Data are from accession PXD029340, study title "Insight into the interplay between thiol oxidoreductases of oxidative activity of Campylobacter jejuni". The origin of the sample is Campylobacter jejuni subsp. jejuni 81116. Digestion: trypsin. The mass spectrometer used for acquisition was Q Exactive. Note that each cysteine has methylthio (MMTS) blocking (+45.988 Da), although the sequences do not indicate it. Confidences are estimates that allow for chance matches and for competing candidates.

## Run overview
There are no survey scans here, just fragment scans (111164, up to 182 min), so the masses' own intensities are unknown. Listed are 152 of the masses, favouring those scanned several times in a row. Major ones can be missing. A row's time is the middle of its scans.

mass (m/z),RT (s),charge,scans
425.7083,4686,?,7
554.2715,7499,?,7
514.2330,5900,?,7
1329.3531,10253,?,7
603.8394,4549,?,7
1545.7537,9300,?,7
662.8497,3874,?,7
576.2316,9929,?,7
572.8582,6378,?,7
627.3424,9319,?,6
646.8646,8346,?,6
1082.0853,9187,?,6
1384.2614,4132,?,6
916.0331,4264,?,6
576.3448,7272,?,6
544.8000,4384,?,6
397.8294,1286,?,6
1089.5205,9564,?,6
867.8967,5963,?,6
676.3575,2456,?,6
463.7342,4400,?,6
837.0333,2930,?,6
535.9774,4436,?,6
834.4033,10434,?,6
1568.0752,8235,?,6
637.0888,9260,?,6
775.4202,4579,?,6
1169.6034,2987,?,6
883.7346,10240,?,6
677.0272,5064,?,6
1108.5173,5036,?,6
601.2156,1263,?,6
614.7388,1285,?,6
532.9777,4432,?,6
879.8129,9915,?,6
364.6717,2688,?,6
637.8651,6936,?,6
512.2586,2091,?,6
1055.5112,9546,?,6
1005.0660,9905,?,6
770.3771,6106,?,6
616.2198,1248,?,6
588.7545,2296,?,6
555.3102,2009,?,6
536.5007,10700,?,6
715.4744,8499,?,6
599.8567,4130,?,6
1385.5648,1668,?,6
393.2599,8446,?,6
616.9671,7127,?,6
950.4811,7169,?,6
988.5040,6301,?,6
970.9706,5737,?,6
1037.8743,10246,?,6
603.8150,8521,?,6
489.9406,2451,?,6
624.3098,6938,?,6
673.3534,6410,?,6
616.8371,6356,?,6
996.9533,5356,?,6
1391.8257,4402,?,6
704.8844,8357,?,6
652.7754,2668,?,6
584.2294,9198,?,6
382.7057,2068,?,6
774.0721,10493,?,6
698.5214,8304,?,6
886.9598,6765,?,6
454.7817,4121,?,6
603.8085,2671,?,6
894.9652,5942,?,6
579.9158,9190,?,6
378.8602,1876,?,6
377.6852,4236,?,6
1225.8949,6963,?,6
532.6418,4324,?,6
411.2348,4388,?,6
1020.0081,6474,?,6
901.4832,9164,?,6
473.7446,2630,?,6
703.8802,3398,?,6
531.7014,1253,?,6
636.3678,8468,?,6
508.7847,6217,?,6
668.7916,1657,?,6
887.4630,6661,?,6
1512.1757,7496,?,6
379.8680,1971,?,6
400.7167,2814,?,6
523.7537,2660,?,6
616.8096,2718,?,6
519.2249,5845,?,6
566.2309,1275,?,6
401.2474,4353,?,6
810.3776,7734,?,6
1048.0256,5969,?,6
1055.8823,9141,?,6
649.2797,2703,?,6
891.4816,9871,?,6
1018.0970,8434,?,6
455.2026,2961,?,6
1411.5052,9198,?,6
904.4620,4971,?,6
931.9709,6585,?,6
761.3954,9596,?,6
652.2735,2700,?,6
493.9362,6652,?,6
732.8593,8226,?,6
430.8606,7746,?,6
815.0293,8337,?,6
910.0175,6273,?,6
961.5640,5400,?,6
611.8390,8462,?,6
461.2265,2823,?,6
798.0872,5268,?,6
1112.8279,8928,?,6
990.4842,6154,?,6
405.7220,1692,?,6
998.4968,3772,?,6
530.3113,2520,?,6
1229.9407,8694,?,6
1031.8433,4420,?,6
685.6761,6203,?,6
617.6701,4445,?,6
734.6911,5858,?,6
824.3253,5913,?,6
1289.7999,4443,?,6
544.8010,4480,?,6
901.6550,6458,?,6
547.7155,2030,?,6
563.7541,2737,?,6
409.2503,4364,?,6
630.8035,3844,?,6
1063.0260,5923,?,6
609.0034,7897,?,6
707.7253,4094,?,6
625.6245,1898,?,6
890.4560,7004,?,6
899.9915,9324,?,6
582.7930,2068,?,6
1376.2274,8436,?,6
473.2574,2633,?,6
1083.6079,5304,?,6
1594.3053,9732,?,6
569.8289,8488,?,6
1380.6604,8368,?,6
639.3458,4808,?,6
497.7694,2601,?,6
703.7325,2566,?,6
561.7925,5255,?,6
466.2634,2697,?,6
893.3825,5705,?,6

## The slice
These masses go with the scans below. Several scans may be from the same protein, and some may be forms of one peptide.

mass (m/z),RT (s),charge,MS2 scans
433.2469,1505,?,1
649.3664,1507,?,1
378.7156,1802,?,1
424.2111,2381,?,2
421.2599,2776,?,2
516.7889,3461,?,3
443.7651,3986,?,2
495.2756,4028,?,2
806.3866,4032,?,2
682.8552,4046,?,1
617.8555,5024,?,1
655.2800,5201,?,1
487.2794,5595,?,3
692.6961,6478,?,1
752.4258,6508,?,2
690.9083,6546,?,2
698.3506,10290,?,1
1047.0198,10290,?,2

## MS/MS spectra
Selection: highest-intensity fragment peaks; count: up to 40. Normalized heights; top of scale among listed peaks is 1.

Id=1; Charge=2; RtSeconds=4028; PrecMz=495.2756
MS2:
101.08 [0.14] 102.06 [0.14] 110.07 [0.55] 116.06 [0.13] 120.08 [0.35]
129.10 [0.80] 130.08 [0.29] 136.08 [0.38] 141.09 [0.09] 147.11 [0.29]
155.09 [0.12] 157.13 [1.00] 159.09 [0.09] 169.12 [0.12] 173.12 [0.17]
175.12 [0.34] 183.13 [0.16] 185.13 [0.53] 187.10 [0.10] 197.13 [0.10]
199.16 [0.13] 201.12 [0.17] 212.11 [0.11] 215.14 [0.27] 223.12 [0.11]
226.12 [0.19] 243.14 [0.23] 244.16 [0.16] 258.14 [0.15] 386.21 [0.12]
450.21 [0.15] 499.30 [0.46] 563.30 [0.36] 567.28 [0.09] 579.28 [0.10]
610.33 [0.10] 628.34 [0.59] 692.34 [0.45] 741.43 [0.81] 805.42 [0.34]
Potential peptides:
* ALLELM[Oxidation]QR, 0.99
From: a variant or close relative of Uncharacterized protein (GFF90_04030, A0A3Z9Z8F6)
Matched peaks:
102.06  immonium E
157.13  a(2)
175.12  y(1)
185.13  b(2)
450.21  y(3)
499.30  y(4)-CH4SO
563.30  y(4)
628.34  y(5)-CH4SO
692.34  y(5)
741.43  y(6)-CH4SO
805.42  y(6)

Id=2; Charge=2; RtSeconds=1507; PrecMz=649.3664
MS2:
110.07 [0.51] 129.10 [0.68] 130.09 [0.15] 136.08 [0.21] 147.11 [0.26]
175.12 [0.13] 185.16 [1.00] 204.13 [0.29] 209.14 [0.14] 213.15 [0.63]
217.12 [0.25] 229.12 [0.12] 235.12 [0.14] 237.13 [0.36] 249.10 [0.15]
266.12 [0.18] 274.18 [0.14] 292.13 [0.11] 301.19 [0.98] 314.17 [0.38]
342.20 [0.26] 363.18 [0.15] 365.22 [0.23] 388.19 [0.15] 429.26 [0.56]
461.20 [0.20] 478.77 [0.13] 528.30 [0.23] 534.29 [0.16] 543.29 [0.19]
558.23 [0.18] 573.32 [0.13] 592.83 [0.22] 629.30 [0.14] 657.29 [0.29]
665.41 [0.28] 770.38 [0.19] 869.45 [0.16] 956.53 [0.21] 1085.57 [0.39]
Potential peptides:
* IVEYQHVKPGK, 0.99
From: Elongation factor P (efp, A8FKX4)
Matched peaks:
110.07  immonium H
129.10  y(1)-H2O
130.09  y(1)-NH3
136.08  immonium Y
147.11  y(1)
185.16  a(2)
204.13  y(2)
209.14  internal HV-CO
229.12  internal VE
237.13  internal HV
266.12  internal QH
292.13  internal YQ
301.19  y(3)
342.20  b(3)
478.77  y(8)(2+)
534.29  y(9)-H2O(2+)
543.29  y(9)(2+)
558.23  internal EYQH
592.83  y(10)(2+)
665.41  y(6)
770.38  b(6)
869.45  b(7)
956.53  y(8)
1085.57  y(9)

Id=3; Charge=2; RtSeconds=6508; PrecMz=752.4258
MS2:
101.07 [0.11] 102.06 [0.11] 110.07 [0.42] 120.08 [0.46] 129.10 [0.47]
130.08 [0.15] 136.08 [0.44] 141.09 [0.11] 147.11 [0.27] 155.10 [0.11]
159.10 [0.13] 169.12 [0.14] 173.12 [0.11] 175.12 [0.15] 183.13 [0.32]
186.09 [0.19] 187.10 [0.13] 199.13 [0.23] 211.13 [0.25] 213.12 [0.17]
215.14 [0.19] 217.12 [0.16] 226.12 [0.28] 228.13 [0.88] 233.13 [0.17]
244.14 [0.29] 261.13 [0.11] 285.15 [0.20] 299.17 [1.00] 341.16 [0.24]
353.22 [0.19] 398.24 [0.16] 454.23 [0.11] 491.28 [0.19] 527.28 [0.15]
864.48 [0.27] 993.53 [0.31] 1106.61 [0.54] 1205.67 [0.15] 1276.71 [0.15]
Potential peptides:
* INAVIEIPYGSSIK, 0.90
From: a variant or close relative of Inorganic pyrophosphatase (ppa, Q9PHM9)
Matched peaks:
102.06  immonium E
136.08  immonium Y
186.09  internal NA
228.13  b(2)
285.15  internal NAV
299.17  b(3)
398.24  b(4)
491.28  y(5)
864.48  y(8)
993.53  y(9)
1106.61  y(10)
1205.67  y(11)
1276.71  y(12)

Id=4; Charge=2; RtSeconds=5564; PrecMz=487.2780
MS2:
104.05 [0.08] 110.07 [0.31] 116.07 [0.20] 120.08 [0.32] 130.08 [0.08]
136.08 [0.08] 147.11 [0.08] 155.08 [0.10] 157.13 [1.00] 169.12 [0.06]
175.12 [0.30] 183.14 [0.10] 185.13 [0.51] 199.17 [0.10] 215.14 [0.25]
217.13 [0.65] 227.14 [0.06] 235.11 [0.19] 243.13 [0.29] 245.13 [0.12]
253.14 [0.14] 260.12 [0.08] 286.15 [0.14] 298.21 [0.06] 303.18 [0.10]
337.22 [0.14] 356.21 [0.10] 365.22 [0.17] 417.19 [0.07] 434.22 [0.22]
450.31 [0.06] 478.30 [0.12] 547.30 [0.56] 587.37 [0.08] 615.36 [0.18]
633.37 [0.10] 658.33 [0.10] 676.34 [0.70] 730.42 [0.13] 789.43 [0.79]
Relative to scan 1, this peptide measures about 16.00 Da lighter. The peaks in common include that scan's b(2) and y(1). Shifted by that mass: scan 1's y(3) to 434.22, y(4) to 547.30, y(5) to 676.34, y(6) to 789.43.
Potential peptides:
* ALLELMQR, 0.99
From: a variant or close relative of Uncharacterized protein (GFF90_04030, A0A3Z9Z8F6)
Matched peaks:
104.05  immonium M
157.13  a(2)
175.12  y(1)
185.13  b(2)
215.14  internal LE-CO
243.13  internal LE
286.15  y(2)-NH3
298.21  b(3)
303.18  y(2)
417.19  y(3)-NH3
434.22  y(3)
547.30  y(4)
658.33  y(5)-H2O
676.34  y(5)
789.43  y(6)

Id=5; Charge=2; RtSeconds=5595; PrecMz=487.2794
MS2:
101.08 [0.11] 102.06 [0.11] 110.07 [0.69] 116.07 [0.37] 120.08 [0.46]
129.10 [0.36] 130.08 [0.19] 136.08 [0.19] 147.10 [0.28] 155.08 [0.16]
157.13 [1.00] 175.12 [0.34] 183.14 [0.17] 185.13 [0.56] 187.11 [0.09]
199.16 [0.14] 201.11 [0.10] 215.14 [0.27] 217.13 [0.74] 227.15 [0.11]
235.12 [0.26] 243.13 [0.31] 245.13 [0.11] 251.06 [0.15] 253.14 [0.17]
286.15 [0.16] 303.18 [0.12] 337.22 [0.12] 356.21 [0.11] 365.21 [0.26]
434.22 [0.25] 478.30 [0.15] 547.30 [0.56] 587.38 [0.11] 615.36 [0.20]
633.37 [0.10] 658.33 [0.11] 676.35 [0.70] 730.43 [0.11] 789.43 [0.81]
The same precursor as scan 4. Shared peaks include scan 4's b(2), y(1), y(2), y(3), y(4), y(5) and y(6).
Potential peptides:
* ALLELMQR, 0.99
From: a variant or close relative of Uncharacterized protein (GFF90_04030, A0A3Z9Z8F6)
Matched peaks:
102.06  immonium E
157.13  a(2)
175.12  y(1)
185.13  b(2)
215.14  internal LE-CO
243.13  internal LE
286.15  y(2)-NH3
303.18  y(2)
434.22  y(3)
547.30  y(4)
658.33  y(5)-H2O
676.35  y(5)
789.43  y(6)

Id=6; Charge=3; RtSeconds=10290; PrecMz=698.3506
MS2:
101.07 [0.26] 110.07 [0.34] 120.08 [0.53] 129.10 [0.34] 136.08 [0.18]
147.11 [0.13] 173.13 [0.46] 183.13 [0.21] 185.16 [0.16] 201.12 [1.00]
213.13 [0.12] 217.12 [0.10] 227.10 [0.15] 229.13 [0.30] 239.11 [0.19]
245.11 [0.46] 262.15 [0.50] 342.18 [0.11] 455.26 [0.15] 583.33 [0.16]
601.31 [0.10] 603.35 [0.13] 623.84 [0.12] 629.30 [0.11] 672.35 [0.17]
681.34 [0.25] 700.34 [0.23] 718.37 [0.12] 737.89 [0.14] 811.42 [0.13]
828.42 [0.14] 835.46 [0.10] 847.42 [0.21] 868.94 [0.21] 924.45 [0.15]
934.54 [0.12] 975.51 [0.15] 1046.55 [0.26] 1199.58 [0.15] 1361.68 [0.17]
Potential peptides:
* DLQDFIDSLAKEDLIDSR, 0.99
From: Uncharacterized protein (GFF90_04030, A0A3Z9Z8F6)
Matched peaks:
101.07  immonium Q
120.08  immonium F
201.12  a(2)
262.15  y(2)
603.35  y(5)
623.84  y(11)(2+)
672.35  y(12)-H2O(2+)
681.34  y(12)(2+)
718.37  y(6)
737.89  y(13)(2+)
811.42  y(14)(2+)
847.42  y(7)
868.94  y(15)(2+)
924.45  y(16)-NH3(2+)
975.51  y(8)
1046.55  y(9)
1361.68  y(12)

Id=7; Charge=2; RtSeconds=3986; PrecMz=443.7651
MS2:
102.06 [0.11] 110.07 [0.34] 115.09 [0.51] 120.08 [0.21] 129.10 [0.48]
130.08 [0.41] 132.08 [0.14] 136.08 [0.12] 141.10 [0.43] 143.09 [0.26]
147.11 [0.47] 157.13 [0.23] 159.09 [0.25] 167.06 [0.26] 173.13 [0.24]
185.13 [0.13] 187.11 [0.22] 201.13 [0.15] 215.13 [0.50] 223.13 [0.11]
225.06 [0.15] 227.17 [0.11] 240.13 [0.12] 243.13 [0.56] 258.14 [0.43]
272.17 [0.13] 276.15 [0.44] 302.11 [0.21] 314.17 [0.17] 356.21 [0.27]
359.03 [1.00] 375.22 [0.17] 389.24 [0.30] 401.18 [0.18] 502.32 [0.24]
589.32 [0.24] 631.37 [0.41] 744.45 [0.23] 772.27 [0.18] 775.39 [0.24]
Potential peptides:
* AAIEILEK, 0.95
From: Inorganic pyrophosphatase (ppa, Q9PHM9)
Matched peaks:
102.06  immonium E
115.09  a(2)
147.11  y(1)
258.14  y(2)-H2O
276.15  y(2)
314.17  internal AIE
389.24  y(3)
502.32  y(4)
631.37  y(5)
744.45  y(6)

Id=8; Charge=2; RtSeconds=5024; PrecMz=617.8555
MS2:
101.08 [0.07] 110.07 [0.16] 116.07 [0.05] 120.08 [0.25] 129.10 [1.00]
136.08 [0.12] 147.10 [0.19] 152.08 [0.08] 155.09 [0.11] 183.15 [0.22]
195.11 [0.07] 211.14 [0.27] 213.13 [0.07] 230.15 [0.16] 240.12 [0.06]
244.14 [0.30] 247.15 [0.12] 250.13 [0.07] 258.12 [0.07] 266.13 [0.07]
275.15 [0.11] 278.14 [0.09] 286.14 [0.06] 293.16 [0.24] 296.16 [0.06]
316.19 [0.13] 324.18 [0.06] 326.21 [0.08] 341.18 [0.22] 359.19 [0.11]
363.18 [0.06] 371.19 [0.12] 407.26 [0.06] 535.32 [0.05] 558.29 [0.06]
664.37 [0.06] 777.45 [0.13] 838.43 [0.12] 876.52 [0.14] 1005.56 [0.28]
Potential peptides:
* TKEVLEQIFK, 0.99
From: Uncharacterized protein (GFF90_04030, A0A3Z9Z8F6)
Matched peaks:
120.08  immonium F
129.10  y(1)-H2O
230.15  b(2)
341.18  b(3)-H2O
359.19  b(3)
371.19  internal LEQ
407.26  y(3)
535.32  y(4)
664.37  y(5)
777.45  y(6)
876.52  y(7)
1005.56  y(8)

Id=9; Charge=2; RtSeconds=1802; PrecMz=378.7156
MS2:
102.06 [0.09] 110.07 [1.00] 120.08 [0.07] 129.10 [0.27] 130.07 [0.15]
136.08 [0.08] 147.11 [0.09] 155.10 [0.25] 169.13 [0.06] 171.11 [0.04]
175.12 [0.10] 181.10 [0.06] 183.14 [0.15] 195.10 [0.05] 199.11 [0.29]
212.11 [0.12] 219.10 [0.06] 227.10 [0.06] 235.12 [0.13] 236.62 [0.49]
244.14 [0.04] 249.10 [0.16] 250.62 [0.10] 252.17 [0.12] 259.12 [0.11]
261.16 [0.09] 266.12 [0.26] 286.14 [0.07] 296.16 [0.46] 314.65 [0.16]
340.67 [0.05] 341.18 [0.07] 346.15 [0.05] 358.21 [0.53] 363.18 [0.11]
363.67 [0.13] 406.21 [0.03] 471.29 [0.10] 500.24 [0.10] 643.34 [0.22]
Potential peptides:
* IGDIPNK, 0.99
From: Inorganic pyrophosphatase (ppa, Q9PHM9)
Matched peaks:
147.11  y(1)
171.11  b(2)
261.16  y(2)
286.14  b(3)
341.18  y(3)-NH3
358.21  y(3)
471.29  y(4)
643.34  y(6)

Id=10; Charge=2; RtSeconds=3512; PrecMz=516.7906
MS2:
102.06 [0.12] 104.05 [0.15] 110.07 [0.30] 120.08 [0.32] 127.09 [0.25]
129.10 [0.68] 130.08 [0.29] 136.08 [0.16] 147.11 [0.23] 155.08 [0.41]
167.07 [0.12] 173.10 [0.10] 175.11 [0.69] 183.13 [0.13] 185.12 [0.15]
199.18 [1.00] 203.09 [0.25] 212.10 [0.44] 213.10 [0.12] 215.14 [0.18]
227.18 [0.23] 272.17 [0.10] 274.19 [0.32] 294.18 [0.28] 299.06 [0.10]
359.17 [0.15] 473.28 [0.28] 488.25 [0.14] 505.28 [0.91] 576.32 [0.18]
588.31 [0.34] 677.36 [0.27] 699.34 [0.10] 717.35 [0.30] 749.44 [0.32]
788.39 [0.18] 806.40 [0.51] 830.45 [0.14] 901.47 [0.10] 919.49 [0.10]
Potential peptides:
* IIETAPNFK, 0.99
From: Elongation factor P (efp, A8FKX4)
Matched peaks:
102.06  immonium E
120.08  immonium F
147.11  y(1)
199.18  a(2)
212.10  internal PN
227.18  b(2)
294.18  y(2)
359.17  internal PNF
488.25  y(4)-NH3
505.28  y(4)
576.32  y(5)
677.36  y(6)
788.39  y(7)-H2O
806.40  y(7)
901.47  y(8)-H2O
919.49  y(8)

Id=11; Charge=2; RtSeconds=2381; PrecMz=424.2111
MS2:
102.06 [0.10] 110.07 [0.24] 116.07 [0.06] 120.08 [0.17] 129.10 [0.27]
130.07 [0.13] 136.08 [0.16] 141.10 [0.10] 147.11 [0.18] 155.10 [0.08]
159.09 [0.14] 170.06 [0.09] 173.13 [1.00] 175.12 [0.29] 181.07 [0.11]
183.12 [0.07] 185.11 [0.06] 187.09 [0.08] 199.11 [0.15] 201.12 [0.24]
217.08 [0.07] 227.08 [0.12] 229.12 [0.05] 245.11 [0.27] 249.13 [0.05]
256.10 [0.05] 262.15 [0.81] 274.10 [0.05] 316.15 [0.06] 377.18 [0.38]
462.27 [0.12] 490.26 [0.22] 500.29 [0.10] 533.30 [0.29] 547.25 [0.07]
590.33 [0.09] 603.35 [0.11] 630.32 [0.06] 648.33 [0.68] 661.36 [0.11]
Potential peptides:
* EDLIDSR, 0.99
From: Uncharacterized protein (GFF90_04030, A0A3Z9Z8F6)
Matched peaks:
102.06  a(1)
175.12  y(1)
217.08  a(2)
262.15  y(2)
316.15  internal IDS
377.18  y(3)
490.26  y(4)
603.35  y(5)

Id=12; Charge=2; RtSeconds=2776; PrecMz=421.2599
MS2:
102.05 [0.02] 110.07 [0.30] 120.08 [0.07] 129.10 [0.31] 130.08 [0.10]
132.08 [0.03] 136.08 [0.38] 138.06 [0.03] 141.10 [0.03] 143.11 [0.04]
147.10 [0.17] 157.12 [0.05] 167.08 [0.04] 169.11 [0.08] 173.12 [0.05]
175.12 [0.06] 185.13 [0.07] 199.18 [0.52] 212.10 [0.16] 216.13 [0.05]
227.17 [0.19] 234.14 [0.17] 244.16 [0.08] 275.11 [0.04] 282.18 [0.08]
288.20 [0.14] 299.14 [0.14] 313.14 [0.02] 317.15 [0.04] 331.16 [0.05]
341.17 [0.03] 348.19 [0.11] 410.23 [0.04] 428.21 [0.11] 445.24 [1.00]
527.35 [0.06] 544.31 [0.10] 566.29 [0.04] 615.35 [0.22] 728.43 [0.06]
Potential peptides:
* LLAVPNSK, 0.99
From: Inorganic pyrophosphatase (ppa, Q9PHM9)
Matched peaks:
129.10  y(1)-H2O
199.18  a(2)
212.10  internal PN
227.17  b(2)
234.14  y(2)
331.16  y(3)-NH3
348.19  y(3)
428.21  y(4)-NH3
445.24  y(4)
544.31  y(5)
615.35  y(6)
728.43  y(7)

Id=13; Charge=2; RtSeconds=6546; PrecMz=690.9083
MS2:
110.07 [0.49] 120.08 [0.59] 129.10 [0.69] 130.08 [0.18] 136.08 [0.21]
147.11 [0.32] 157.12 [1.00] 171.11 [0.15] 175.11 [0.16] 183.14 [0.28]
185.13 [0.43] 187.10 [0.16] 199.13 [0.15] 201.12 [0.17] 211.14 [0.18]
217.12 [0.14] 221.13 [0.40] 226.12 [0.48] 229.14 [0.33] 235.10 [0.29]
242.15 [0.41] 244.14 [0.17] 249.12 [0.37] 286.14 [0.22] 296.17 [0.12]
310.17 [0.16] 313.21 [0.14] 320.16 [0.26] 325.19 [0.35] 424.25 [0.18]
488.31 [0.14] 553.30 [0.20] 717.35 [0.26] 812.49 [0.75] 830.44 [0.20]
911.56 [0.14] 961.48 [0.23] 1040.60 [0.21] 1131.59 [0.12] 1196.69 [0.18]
Potential peptides:
* AIGVEVPQVVELK, 0.99
From: Elongation factor P (efp, A8FKX4)
Matched peaks:
185.13  b(2)
242.15  b(3)
488.31  y(4)
812.49  y(7)
911.56  y(8)
1040.60  y(9)
1196.69  y(11)
Likely co-fragmented peptide: TFAVMIGEDIQR/2 at m/z 690.35, with b(2) 249.12, y(6) 717.35, y(7) 830.44, y(8) 961.48, y(10) 1131.59

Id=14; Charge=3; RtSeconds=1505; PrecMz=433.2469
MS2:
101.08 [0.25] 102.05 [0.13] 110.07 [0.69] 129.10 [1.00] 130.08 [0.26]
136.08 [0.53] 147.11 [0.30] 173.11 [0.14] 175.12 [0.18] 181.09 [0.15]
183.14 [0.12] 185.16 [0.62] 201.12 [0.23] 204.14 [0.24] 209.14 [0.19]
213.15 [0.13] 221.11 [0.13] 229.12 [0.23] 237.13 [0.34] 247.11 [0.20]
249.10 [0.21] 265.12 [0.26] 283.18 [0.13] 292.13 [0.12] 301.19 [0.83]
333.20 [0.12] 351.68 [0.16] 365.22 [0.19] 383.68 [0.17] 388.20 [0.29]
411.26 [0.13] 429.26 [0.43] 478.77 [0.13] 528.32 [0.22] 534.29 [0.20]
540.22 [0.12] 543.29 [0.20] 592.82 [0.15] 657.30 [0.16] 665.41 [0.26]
The same neutral mass as scan 2, at another charge and at about the same time. The peaks in common include scan 2's y(1), y(2), y(3), y(6), y(8)(2+), y(9)(2+) and y(10)(2+).
Potential peptides:
* IVEYQHVKPGK, 0.99
From: Elongation factor P (efp, A8FKX4)
Matched peaks:
102.05  immonium E
110.07  immonium H
129.10  y(1)-H2O
136.08  immonium Y
147.11  y(1)
204.14  y(2)
283.18  y(3)-H2O
301.19  y(3)
333.20  y(6)(2+)
478.77  y(8)(2+)
534.29  y(9)-H2O(2+)
543.29  y(9)(2+)
592.82  y(10)(2+)
665.41  y(6)

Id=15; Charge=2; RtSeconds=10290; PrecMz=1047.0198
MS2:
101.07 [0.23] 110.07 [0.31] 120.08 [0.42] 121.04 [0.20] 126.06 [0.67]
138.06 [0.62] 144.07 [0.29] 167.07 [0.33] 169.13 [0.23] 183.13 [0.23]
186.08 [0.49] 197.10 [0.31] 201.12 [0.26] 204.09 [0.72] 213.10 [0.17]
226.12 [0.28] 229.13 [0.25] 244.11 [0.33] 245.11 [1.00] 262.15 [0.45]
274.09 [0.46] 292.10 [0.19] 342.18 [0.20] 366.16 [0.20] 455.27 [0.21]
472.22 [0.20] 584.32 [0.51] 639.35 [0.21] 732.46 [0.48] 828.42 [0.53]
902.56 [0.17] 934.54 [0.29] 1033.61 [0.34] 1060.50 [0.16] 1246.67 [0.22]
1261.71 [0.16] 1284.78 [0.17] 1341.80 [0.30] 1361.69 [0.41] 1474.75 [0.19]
Potential peptides:
* DLQDFIDSLAKEDLIDSR, 0.60
* anything else, 0.40
From: Uncharacterized protein (GFF90_04030, A0A3Z9Z8F6), if the peptide is right
Matched peaks:
120.08  immonium F
201.12  a(2)
262.15  y(2)
1246.67  y(11)
1361.69  y(12)
1474.75  y(13)

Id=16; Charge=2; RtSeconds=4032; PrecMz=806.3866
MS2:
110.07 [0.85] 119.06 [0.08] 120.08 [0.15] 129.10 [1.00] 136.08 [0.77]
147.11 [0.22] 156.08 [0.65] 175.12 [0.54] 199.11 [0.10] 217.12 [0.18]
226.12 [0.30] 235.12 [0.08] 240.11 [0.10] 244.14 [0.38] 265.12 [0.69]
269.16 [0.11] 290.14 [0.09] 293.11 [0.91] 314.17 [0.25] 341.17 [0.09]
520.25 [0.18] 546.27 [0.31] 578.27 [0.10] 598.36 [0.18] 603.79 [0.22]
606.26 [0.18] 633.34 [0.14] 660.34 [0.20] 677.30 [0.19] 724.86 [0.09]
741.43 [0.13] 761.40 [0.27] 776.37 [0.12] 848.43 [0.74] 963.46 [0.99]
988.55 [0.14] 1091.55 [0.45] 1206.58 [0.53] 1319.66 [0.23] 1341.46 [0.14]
Potential peptides:
* YEIDKDSGAIMVDR, 0.99
From: Inorganic pyrophosphatase (ppa, Q9PHM9)
Matched peaks:
136.08  immonium Y
175.12  y(1)
265.12  a(2)
290.14  y(2)
293.11  b(2)
520.25  y(4)
603.79  y(11)(2+)
633.34  y(5)
660.34  y(12)(2+)
724.86  y(13)(2+)
761.40  y(7)
848.43  y(8)
963.46  y(9)
1091.55  y(10)
1206.58  y(11)
1319.66  y(12)

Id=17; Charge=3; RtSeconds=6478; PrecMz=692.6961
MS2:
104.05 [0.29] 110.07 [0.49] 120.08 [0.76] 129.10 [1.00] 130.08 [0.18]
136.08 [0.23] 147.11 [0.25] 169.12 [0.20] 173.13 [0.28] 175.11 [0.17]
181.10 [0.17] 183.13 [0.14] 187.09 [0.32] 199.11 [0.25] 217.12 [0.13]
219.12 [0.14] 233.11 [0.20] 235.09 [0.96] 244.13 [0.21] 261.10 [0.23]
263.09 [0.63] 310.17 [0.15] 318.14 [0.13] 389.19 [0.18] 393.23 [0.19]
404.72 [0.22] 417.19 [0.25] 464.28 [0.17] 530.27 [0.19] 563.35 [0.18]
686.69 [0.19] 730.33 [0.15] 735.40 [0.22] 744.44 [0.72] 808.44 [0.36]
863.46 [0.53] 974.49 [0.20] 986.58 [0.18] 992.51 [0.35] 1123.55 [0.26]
Potential peptides:
* EPAHLMSLFGGKPM[Oxidation]IIYR, 0.60
* anything else, 0.40
From: Gelsolin (GSN, Q3SX14, Bos taurus), a common contaminant, if the peptide is right
Matched peaks:
104.05  immonium M
110.07  immonium H
120.08  immonium F
136.08  immonium Y
404.72  y(6)(2+)
417.19  b(4)-H2O
530.27  b(5)-H2O
686.69  p-H2O(3+)
744.44  y(6)-CH4SO
808.44  y(6)
986.58  y(9)-CH4SO
Likely co-fragmented peptide: CLMEGAGDVAFVK/2 at m/z 693.32, with b(2) 263.09, y(7) 735.40, y(9) 863.46, y(10) 992.51, y(11) 1123.55

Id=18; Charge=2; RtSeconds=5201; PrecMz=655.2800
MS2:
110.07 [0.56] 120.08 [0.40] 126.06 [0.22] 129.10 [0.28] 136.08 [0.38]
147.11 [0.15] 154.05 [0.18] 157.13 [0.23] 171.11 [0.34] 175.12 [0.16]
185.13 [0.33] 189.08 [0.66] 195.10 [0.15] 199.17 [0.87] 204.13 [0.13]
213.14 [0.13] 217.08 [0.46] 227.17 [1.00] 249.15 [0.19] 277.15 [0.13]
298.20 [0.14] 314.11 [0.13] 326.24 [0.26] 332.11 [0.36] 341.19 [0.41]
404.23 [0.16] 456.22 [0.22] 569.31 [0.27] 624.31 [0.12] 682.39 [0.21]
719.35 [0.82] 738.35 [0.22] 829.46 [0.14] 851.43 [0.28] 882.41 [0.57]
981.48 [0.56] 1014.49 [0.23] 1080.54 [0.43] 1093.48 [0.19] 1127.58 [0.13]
Potential peptides:
* SEDCFILDHGK, 0.99
From: Gelsolin (GSN, Q3SX14, Bos taurus), a common contaminant
Matched peaks:
110.07  immonium H
120.08  immonium F
189.08  a(2)
204.13  y(2)
217.08  b(2)
332.11  b(3)
341.19  y(3)
456.22  y(4)
569.31  y(5)
682.39  y(6)
829.46  y(7)
1093.48  y(9)

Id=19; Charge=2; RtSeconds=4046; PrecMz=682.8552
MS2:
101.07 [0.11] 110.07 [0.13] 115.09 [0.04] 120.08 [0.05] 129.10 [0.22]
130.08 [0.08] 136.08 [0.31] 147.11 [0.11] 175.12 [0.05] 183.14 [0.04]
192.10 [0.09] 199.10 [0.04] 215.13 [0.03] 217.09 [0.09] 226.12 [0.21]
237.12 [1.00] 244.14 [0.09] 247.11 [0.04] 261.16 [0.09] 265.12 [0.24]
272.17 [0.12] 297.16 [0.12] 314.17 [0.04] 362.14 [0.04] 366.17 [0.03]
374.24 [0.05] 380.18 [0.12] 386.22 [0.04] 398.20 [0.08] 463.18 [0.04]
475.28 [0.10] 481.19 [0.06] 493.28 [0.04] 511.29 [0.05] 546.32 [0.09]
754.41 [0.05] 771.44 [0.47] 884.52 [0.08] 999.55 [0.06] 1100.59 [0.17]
Potential peptides:
* TYTDLPQATLNK, 0.99
From: Inorganic pyrophosphatase (ppa, Q9PHM9)
Matched peaks:
136.08  immonium Y
226.12  internal PQ
237.12  a(2)
247.11  b(2)-H2O
261.16  y(2)
265.12  b(2)
297.16  internal PQA
366.17  b(3)
374.24  y(3)
386.22  y(7)(2+)
398.20  internal PQAT
463.18  b(4)-H2O
481.19  b(4)
511.29  internal PQATL
546.32  y(5)
754.41  y(7)-NH3
771.44  y(7)
884.52  y(8)
999.55  y(9)
1100.59  y(10)

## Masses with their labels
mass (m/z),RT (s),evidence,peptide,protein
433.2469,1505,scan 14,IVEYQHVKPGK,efp
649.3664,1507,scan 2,IVEYQHVKPGK,efp
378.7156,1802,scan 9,IGDIPNK,ppa
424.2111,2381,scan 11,EDLIDSR,Uncharacterized protein (A0A3Z9Z8F6)
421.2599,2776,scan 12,LLAVPNSK,ppa
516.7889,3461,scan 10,IIETAPNFK,efp
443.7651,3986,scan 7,AAIEILEK,ppa
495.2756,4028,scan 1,ALLELM[Oxidation]QR,a variant or close relative of Uncharacterized protein (A0A3Z9Z8F6)
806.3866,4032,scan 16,YEIDKDSGAIMVDR,ppa
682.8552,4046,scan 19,TYTDLPQATLNK,ppa
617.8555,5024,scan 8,TKEVLEQIFK,Uncharacterized protein (A0A3Z9Z8F6)
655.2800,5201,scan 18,SEDCFILDHGK,"GSN of Bos taurus, a contaminant"
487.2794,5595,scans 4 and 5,ALLELMQR,a variant or close relative of Uncharacterized protein (A0A3Z9Z8F6)
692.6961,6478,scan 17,EPAHLMSLFGGKPM[Oxidation]IIYR (uncertain),"GSN of Bos taurus, a contaminant, if the peptide is right"
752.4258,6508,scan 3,INAVIEIPYGSSIK,a variant or close relative of ppa
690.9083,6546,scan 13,AIGVEVPQVVELK,efp
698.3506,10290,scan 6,DLQDFIDSLAKEDLIDSR,Uncharacterized protein (A0A3Z9Z8F6)
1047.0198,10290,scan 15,DLQDFIDSLAKEDLIDSR (uncertain),"Uncharacterized protein (A0A3Z9Z8F6), if the peptide is right"

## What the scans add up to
- Scans 1, 4, 5, 6, 8 and 11: 4 peptides of Uncharacterized protein (GFF90_04030, A0A3Z9Z8F6) or of its close relatives. Scan 15 may belong here too.
- Scans 2, 10, 13 and 14: 3 peptides of Elongation factor P (efp, A8FKX4). These scans cover residues 24-34 and 122-143 of its 189 residues.
- Scans 3, 7, 9, 12, 16 and 19: 6 peptides of Inorganic pyrophosphatase (ppa, Q9PHM9) or of its close relatives.